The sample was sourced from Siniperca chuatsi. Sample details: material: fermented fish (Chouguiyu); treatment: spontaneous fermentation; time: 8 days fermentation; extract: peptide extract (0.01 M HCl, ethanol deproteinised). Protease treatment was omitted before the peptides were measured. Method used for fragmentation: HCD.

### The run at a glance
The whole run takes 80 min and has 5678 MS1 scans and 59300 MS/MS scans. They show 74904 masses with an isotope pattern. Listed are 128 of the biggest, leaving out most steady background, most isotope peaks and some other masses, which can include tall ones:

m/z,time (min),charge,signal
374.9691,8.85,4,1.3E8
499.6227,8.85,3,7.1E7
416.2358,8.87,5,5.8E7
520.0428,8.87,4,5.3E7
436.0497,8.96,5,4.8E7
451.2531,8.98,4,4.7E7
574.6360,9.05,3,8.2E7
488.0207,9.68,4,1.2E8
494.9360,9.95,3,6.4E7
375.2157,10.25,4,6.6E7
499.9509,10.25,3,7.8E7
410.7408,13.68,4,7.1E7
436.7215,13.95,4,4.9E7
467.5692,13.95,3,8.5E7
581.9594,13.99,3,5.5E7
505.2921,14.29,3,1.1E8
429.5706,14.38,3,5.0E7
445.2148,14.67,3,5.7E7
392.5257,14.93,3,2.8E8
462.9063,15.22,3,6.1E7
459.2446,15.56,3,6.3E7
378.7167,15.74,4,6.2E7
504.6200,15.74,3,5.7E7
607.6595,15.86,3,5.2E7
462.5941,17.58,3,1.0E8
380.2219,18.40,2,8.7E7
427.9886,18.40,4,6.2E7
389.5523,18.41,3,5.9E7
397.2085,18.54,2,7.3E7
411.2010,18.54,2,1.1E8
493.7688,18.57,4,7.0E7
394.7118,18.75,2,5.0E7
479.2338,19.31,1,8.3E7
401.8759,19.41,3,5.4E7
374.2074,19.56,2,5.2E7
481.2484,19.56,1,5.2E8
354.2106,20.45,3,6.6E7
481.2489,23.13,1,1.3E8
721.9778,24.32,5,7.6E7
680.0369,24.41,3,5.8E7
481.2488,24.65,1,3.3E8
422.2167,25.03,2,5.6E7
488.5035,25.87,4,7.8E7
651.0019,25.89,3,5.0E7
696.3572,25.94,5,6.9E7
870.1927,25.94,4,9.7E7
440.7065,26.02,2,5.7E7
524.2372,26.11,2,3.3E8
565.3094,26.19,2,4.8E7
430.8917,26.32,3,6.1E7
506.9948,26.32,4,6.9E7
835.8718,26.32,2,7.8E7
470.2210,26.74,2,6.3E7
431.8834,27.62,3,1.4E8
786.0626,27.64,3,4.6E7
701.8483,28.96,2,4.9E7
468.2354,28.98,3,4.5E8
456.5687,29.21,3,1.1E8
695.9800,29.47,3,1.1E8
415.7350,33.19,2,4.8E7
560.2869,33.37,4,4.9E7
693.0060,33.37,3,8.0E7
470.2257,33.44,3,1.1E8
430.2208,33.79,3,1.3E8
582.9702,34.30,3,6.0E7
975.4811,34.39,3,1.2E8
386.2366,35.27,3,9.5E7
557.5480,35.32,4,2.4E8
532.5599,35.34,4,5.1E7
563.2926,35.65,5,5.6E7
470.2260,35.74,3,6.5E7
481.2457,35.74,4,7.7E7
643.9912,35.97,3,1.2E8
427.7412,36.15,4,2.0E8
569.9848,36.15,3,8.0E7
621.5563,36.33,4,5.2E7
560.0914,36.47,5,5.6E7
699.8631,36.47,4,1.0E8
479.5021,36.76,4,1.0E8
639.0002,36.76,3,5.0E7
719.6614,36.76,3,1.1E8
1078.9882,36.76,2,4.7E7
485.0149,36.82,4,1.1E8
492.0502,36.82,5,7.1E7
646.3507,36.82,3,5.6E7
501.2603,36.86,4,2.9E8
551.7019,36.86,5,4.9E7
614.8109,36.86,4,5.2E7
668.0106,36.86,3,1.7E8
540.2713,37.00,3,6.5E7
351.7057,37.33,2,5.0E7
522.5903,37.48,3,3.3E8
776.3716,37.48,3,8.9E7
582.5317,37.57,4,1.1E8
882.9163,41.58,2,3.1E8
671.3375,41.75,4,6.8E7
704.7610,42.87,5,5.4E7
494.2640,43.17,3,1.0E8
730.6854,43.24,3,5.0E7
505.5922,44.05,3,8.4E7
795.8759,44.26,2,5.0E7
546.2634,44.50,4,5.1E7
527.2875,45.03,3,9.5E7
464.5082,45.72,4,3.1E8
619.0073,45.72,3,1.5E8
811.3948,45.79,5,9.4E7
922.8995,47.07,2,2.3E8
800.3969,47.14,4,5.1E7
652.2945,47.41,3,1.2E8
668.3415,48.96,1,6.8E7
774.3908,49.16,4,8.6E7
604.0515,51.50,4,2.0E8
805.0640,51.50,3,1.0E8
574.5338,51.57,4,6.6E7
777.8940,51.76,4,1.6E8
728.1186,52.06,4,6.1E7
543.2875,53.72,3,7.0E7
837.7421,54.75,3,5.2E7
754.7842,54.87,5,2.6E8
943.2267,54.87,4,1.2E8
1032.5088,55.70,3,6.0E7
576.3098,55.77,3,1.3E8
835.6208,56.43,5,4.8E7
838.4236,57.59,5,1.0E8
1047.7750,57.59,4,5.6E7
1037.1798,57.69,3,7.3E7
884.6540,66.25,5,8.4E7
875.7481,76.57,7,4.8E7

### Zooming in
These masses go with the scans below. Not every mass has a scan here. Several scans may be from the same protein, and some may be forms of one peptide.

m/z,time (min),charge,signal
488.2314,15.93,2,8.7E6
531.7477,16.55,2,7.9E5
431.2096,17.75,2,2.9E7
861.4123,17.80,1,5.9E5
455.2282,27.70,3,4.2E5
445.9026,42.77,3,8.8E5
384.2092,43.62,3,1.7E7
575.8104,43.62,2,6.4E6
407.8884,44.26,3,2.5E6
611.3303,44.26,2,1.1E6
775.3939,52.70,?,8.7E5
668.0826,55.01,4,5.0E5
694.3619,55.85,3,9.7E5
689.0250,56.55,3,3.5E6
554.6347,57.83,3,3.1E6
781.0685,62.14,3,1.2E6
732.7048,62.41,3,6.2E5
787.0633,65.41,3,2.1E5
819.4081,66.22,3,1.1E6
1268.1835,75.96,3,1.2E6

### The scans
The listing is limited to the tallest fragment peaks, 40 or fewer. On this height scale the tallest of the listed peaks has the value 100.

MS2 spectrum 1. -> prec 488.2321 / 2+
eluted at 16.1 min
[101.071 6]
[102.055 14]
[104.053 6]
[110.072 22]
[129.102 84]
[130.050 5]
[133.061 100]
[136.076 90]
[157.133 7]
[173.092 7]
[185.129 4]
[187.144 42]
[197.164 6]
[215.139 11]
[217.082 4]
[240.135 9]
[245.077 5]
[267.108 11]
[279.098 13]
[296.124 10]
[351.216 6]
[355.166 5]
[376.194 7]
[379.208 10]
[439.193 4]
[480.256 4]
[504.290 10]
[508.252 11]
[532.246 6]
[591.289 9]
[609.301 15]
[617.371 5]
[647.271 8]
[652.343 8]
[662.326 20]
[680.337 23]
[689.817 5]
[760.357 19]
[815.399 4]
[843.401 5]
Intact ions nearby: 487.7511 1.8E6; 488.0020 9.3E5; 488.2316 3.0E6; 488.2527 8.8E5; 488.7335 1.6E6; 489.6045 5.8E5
Matched peaks:
mz,ion
133.061,y1
296.124,y2
379.208,b4
508.252,b5
609.301,b6
680.337,b7
843.401,b8
279.098,y2-NH3
591.289,b6-H2O
662.326,b7-H2O
101.071,a2
351.216,a4
480.256,a5
652.343,a7
173.092,int(TA)
267.108,int(HE)
439.193,int(HETA)
102.055,immonium E
110.072,immonium H
136.076,immonium Y
Shortlist:
1. AGIHETAYN - 95%

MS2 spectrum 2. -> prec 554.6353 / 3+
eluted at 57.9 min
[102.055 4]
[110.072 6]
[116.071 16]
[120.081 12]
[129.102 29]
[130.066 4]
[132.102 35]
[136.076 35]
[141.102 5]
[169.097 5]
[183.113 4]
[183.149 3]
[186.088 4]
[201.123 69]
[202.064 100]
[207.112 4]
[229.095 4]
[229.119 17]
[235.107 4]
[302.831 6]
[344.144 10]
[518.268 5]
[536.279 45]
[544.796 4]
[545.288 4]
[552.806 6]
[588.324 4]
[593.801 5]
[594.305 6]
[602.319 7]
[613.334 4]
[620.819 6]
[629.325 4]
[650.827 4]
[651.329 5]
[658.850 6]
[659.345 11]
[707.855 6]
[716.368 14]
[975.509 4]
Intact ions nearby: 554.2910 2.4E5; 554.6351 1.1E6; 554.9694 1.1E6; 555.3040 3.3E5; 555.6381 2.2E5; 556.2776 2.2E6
Matched peaks:
mz,ion
132.102,y1
229.119,b2
344.144,b3
613.334,b5
602.319,b10++
659.345,b11++
716.368,b12++
593.801,b10-NH3++
650.827,b11-NH3++
707.855,b12-NH3++
201.123,a2
186.088,int(AN)
207.112,int(YA-CO)
229.095,int(NN)
235.107,int(YA)
136.076,immonium Y
594.305,b10-NH3++ isotope
651.329,b11-NH3++ isotope
Shortlist:
1. DIDIRKDLYANNVL - 99%

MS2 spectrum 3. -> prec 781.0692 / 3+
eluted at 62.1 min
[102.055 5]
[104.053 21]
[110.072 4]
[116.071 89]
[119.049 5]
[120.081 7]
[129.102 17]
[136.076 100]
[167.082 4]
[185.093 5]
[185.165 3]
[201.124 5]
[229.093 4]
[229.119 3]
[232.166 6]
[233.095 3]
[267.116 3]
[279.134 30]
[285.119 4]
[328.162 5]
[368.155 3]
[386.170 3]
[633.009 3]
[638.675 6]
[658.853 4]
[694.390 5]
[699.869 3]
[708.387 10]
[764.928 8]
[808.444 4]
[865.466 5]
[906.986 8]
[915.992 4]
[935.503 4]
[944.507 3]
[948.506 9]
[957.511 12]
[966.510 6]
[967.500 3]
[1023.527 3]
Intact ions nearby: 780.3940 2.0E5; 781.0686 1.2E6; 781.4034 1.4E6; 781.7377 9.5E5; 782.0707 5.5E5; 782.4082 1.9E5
Matched peaks:
mz,ion
116.071,y1
279.134,y2
229.119,b2
658.853,b11++
708.387,b12++
764.928,b13++
808.444,b14++
865.466,b16++
915.992,b17++
966.510,b18++
699.869,b12-NH3++
906.986,b17-H2O++
957.511,b18-H2O++
1023.527,b19-NH3++
201.124,a2
229.093,int(NN)
233.095,int(TM)
328.162,int(NNV)
104.053,immonium M
136.076,immonium Y
Shortlist:
1. IDIRKDLYANNVLSGGTTMYP - 99%

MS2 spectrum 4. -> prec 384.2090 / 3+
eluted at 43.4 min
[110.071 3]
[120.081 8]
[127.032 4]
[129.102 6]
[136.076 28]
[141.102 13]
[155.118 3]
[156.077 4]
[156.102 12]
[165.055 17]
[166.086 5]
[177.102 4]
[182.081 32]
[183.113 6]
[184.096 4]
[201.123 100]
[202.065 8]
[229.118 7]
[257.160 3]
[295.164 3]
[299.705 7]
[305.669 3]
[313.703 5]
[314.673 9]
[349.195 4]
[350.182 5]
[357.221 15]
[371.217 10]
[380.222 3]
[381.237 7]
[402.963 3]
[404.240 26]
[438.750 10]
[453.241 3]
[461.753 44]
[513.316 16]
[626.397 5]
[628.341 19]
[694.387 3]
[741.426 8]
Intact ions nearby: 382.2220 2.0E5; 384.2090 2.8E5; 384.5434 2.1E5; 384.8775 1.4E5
Matched peaks:
mz,ion
182.081,y1
295.164,y2
694.387,y5
404.240,y6++
461.753,y7++
229.118,b2
741.426,b6
371.217,b6++
453.241,y7-NH3++
201.123,a2
513.316,int(DIRK)
136.076,immonium Y
Shortlist:
1. DIDIRKDLY - 99%

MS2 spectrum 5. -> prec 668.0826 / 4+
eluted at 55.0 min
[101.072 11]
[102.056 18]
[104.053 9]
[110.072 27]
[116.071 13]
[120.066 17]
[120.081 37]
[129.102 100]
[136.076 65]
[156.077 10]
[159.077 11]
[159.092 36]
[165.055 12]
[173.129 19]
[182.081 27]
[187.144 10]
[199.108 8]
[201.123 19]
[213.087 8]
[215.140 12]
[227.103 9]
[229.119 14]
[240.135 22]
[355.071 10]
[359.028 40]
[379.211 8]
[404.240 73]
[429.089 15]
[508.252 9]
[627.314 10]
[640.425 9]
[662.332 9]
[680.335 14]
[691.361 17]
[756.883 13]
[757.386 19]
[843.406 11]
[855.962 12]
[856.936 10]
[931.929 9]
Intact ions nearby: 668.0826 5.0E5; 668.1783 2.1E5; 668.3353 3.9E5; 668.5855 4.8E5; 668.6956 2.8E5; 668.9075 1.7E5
Against scan 1, this peptide measures about 1693.85 Da heavier. Shared peaks include scan 1's b4, b5, b7 and b8.
Matched peaks:
mz,ion
182.081,y1
404.240,y6++
627.314,y10++
691.361,y11++
756.883,y12++
856.936,y14++
379.211,b4
508.252,b5
680.335,b7
843.406,b8
931.929,b17++
662.332,b7-H2O
101.072,a2
173.129,int(SI-CO)
201.123,int(SI)
229.119,int(DI)
102.056,immonium E
104.053,immonium M
110.072,immonium H
136.076,immonium Y
757.386,y12++ isotope
Shortlist:
1. AGIHETAYNSIMKCDIDIRKDLY - 90%

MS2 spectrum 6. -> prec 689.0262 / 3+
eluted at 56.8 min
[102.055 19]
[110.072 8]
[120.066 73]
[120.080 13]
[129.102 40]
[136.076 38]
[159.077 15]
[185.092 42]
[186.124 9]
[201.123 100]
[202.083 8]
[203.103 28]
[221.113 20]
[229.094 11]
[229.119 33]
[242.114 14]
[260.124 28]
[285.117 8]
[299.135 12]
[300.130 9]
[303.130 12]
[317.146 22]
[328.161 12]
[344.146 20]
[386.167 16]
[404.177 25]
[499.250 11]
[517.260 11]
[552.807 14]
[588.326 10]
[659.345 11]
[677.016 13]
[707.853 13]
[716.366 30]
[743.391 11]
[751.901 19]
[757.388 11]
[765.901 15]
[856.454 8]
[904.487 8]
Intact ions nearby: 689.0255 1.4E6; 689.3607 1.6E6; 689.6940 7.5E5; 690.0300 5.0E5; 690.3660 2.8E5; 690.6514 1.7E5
Relative to scan 2, the neutral mass is about 403.17 Da heavier. Shared peaks include that scan's b2, b3, b11++ and b12++.
Matched peaks:
mz,ion
120.066,y1
221.113,y2
229.119,b2
344.146,b3
856.454,b7
659.345,b11++
716.366,b12++
765.901,b13++
102.055,y1-H2O
203.103,y2-H2O
260.124,y3-H2O
317.146,y4-H2O
404.177,y5-H2O
517.260,y6-H2O
707.853,b12-NH3++
757.388,b13-NH3++
201.123,a2
159.077,int(GT)
202.083,int(SGG)
229.094,int(NN)
300.130,int(ANN)
303.130,int(SGGT)
328.161,int(NNV)
136.076,immonium Y
Shortlist:
1. DIDIRKDLYANNVLSGGTT - 90%

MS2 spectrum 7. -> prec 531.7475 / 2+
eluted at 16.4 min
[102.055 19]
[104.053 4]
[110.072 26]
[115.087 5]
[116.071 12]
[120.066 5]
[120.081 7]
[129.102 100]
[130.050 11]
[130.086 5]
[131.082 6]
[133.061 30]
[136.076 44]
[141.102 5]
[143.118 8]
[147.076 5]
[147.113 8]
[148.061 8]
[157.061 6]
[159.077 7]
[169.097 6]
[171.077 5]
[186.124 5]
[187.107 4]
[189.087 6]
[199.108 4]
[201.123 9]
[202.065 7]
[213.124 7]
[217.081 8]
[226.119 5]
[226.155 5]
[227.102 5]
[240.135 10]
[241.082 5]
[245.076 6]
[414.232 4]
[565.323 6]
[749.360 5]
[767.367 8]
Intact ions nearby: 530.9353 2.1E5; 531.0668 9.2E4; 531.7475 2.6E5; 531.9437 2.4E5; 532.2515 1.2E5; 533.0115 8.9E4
Matched peaks:
mz,ion
133.061,y1
159.077,b2
767.367,b8
749.360,b8-H2O
131.082,a2
102.055,immonium E
110.072,immonium H
136.076,immonium Y
Shortlist:
1. SAGIHETAYN - 90%

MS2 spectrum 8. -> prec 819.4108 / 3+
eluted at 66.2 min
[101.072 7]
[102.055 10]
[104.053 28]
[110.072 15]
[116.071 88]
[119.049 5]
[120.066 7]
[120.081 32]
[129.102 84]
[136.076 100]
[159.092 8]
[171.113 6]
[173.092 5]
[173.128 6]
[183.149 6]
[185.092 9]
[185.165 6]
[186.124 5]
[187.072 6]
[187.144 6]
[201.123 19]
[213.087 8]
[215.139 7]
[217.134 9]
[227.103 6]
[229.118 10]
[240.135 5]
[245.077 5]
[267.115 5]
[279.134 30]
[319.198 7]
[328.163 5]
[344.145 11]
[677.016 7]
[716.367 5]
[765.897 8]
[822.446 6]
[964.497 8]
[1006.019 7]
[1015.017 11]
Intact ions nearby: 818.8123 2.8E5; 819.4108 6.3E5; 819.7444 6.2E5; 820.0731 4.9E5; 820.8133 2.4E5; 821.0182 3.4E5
Relative to scan 3, the neutral mass is about 115.02 Da heavier. The peaks in common include scan 3's y1 and y2. Moved by the same mass, divided by the ion's charge: that scan's b2 to 344.145 (b3 here), b11++ to 716.367 (b12++ here), b12++ to 765.897 (b13++ here), b13++ to 822.446 (b14++ here).
Matched peaks:
mz,ion
116.071,y1
279.134,y2
229.118,b2
344.145,b3
716.367,b12++
765.897,b13++
822.446,b14++
964.497,b18-H2O++
1015.017,b19-H2O++
201.123,a2
328.163,int(NNV)
104.053,immonium M
136.076,immonium Y
Shortlist:
1. DIDIRKDLYANNVLSGGTTMYP - 90%

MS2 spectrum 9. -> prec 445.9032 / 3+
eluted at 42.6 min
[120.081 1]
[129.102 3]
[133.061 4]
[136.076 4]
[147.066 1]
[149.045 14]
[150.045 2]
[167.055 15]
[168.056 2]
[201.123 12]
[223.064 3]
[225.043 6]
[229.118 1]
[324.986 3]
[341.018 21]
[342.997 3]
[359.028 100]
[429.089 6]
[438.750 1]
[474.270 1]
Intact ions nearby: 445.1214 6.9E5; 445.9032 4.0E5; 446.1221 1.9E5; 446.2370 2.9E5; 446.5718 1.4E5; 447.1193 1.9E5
Matched peaks:
mz,ion
133.061,y1
229.118,b2
201.123,a2
136.076,immonium Y
Shortlist:
1. DIDIRKDLYAN - 60%
2. something else - 40%

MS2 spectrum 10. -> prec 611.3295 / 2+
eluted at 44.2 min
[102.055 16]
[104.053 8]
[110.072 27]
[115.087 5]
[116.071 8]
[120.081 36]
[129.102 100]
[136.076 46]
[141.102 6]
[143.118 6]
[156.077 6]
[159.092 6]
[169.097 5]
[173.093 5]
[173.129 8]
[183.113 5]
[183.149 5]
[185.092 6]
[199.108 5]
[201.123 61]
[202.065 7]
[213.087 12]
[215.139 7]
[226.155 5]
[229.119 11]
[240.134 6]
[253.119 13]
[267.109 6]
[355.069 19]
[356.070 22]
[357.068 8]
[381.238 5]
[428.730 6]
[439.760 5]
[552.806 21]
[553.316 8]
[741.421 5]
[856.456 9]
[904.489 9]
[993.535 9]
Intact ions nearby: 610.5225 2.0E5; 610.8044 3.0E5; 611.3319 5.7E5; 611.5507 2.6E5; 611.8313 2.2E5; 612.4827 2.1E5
Against scan 4, this peptide measures about 71.04 Da heavier. Recurring here: scan 4's b2 and b6. Moved by the same mass, divided by the ion's charge: that scan's y1 to 253.119 (y2 here), y6++ to 439.760 (y7++ here).
Matched peaks:
mz,ion
253.119,y2
439.760,y7++
993.535,y8
229.119,b2
741.421,b6
856.456,b7
428.730,b7++
201.123,a2
136.076,immonium Y
Shortlist:
1. DIDIRKDLYA - 99%

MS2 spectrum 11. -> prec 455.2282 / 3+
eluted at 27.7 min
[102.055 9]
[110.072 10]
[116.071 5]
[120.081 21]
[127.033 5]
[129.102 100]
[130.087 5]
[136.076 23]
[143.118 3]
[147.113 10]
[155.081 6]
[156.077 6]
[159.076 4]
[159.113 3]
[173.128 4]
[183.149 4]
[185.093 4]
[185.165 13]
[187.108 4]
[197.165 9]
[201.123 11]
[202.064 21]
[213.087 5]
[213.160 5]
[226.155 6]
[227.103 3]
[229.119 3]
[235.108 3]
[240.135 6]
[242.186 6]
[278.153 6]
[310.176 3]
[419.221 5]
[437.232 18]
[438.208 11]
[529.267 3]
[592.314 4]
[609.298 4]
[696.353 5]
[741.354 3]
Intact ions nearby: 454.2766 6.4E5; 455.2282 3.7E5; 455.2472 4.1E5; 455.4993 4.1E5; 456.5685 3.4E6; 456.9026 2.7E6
Matched peaks:
mz,ion
147.113,y1
278.153,y2
592.314,y5
609.298,b6
129.102,y1-H2O
130.087,y1-NH3
143.118,a2
102.055,immonium E
110.072,immonium H
136.076,immonium Y
Shortlist:
1. GIHETAYNSIMK - 90%

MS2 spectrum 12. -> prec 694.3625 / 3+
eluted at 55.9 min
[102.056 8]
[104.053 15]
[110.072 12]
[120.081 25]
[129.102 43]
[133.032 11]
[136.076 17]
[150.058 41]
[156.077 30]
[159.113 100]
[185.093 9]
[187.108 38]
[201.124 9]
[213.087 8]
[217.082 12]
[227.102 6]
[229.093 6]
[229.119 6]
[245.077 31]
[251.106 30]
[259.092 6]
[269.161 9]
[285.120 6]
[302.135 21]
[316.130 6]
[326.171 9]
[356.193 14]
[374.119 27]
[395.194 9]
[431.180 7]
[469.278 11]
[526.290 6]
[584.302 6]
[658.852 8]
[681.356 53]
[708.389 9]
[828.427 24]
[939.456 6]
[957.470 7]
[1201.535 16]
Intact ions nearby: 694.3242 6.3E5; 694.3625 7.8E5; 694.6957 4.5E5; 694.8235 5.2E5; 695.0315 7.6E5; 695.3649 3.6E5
Compared with scan 3, this peptide measures about 260.12 Da lighter. Shared peaks include that scan's b2, b11++ and b12++.
Matched peaks:
mz,ion
150.058,y1
251.106,y2
229.119,b2
658.852,b11++
708.389,b12++
201.124,a2
104.053,immonium M
136.076,immonium Y
Shortlist:
1. IDIRKDLYANNVLSGGTTM - 90%

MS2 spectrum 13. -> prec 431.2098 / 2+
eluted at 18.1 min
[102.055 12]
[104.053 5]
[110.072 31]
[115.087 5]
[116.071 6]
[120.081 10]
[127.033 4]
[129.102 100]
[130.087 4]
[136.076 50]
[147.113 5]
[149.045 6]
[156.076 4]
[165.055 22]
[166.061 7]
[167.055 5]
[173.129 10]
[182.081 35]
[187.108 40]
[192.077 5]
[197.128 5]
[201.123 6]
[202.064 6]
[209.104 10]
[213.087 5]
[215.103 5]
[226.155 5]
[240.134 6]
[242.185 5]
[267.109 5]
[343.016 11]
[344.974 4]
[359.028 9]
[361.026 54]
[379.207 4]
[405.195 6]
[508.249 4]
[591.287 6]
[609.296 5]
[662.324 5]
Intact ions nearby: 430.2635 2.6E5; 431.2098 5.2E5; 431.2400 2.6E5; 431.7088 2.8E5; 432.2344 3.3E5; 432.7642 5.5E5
Against scan 1, this peptide measures about 114.04 Da lighter. Recurring here: that scan's b4, b5 and b6. Shifted by that mass: scan 1's y2 to 182.081 (y1 here).
Matched peaks:
mz,ion
182.081,y1
379.207,b4
508.249,b5
609.296,b6
591.287,b6-H2O
662.324,b7-H2O
102.055,immonium E
110.072,immonium H
136.076,immonium Y
Shortlist:
1. AGIHETAY - 85%
2. something else - 15%

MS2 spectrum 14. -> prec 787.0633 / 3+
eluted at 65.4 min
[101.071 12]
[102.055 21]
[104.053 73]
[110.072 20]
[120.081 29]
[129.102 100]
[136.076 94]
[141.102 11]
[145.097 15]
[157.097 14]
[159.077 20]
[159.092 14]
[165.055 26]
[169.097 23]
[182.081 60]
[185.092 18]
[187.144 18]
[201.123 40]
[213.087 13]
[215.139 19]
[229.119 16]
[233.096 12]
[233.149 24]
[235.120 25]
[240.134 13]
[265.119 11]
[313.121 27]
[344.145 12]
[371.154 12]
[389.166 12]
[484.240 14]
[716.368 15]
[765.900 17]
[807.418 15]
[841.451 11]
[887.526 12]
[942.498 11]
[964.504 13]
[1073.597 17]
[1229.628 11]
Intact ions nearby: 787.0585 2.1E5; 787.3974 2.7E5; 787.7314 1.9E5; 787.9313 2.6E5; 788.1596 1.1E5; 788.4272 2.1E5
Against scan 8, this peptide measures about 97.04 Da lighter. Recurring here: scan 8's b2, b3, b12++ and b13++.
Matched peaks:
mz,ion
182.081,y1
313.121,y2
229.119,b2
344.145,b3
716.368,b12++
765.900,b13++
964.504,b18-H2O++
201.123,a2
104.053,immonium M
136.076,immonium Y
Shortlist:
1. DIDIRKDLYANNVLSGGTTMY - 90%

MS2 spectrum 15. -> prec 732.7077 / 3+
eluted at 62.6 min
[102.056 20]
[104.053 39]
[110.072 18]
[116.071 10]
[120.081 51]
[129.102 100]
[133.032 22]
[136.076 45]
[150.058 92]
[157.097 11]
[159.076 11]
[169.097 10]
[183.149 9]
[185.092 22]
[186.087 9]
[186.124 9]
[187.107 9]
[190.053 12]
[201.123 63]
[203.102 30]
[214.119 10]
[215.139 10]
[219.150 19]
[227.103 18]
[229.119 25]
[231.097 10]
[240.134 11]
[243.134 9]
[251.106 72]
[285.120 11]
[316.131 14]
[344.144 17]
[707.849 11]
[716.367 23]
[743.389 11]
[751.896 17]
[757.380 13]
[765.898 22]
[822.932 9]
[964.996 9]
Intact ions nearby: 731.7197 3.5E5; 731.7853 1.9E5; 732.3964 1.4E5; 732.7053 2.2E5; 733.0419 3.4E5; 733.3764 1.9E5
Compared with scan 12, this peptide measures about 115.04 Da heavier. The peaks in common include scan 12's y1 and y2. Moved by the same mass, divided by the ion's charge: that scan's b11++ to 716.367 (b12++ here), b12++ to 765.898 (b13++ here).
Matched peaks:
mz,ion
150.058,y1
251.106,y2
229.119,b2
344.144,b3
716.367,b12++
765.898,b13++
707.849,b12-NH3++
757.380,b13-NH3++
964.996,b18-NH3++
201.123,a2
159.076,int(GT)
185.092,int(TT-H2O)
186.087,int(AN)
186.124,int(NV-CO)
203.102,int(TT)
214.119,int(NV)
104.053,immonium M
136.076,immonium Y
Shortlist:
1. DIDIRKDLYANNVLSGGTTM - 90%

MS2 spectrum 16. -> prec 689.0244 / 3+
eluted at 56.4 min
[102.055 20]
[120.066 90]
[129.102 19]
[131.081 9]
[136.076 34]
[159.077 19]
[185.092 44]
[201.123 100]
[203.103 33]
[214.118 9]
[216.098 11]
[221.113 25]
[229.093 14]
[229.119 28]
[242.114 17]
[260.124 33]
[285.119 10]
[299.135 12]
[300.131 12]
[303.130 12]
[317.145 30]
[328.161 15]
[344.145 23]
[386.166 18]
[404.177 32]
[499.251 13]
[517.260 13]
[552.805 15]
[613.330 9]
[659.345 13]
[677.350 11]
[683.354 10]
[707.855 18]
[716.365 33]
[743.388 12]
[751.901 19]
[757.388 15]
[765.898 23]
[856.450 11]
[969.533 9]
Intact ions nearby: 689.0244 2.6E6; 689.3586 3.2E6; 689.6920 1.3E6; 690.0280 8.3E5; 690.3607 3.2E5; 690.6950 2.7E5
The same precursor as scan 6 and at about the same time. The peaks in common include that scan's b2, b3, b7, b11++, b12++, b13++, y1 and y2.
Matched peaks:
mz,ion
120.066,y1
221.113,y2
229.119,b2
344.145,b3
613.330,b5
856.450,b7
969.533,b8
659.345,b11++
716.365,b12++
765.898,b13++
102.055,y1-H2O
203.103,y2-H2O
260.124,y3-H2O
317.145,y4-H2O
404.177,y5-H2O
517.260,y6-H2O
707.855,b12-NH3++
757.388,b13-NH3++
201.123,a2
683.354,parent-NH3+++
131.081,int(GT-CO)
159.077,int(GT)
214.118,int(NV)
216.098,int(GGT)
229.093,int(NN)
300.131,int(ANN)
303.130,int(SGGT)
328.161,int(NNV)
136.076,immonium Y
Shortlist:
1. DIDIRKDLYANNVLSGGTT - 99%

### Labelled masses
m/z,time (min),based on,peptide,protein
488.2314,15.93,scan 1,AGIHETAYN,Skeletal muscle alpha-actin (Q6TKP3)
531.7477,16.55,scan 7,SAGIHETAYN,Skeletal muscle alpha-actin (Q6TKP3)
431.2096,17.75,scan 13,AGIHETAY,Skeletal muscle alpha-actin (Q6TKP3)
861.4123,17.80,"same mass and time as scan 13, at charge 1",AGIHETAY,Skeletal muscle alpha-actin (Q6TKP3)
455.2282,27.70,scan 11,GIHETAYNSIMK,Skeletal muscle alpha-actin (Q6TKP3)
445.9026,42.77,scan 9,DIDIRKDLYAN (uncertain),"Skeletal muscle alpha-actin (Q6TKP3), if the peptide is right"
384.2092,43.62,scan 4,DIDIRKDLY,Skeletal muscle alpha-actin (Q6TKP3)
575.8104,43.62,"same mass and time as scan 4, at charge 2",DIDIRKDLY,Skeletal muscle alpha-actin (Q6TKP3)
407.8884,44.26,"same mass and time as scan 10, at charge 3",DIDIRKDLYA,Skeletal muscle alpha-actin (Q6TKP3)
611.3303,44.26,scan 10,DIDIRKDLYA,Skeletal muscle alpha-actin (Q6TKP3)
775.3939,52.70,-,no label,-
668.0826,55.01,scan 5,AGIHETAYNSIMKCDIDIRKDLY,Skeletal muscle alpha-actin (Q6TKP3)
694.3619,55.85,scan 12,IDIRKDLYANNVLSGGTTM,Skeletal muscle alpha-actin (Q6TKP3)
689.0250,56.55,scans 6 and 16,DIDIRKDLYANNVLSGGTT,Skeletal muscle alpha-actin (Q6TKP3)
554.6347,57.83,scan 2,DIDIRKDLYANNVL,Skeletal muscle alpha-actin (Q6TKP3)
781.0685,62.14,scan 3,IDIRKDLYANNVLSGGTTMYP,Skeletal muscle alpha-actin (Q6TKP3)
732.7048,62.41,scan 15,DIDIRKDLYANNVLSGGTTM,Skeletal muscle alpha-actin (Q6TKP3)
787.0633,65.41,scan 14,DIDIRKDLYANNVLSGGTTMY,Skeletal muscle alpha-actin (Q6TKP3)
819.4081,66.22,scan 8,DIDIRKDLYANNVLSGGTTMYP,Skeletal muscle alpha-actin (Q6TKP3)
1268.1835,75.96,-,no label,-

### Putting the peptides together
- Scans 1, 2, 3, 4, 5, 6, 7, 8, 10, 11, 12, 13, 14, 15 and 16: 14 peptides of Skeletal muscle alpha-actin (Q6TKP3, Siniperca chuatsi). These scans cover residues 273-309 of its 377 residues. Scan 9 may belong here too.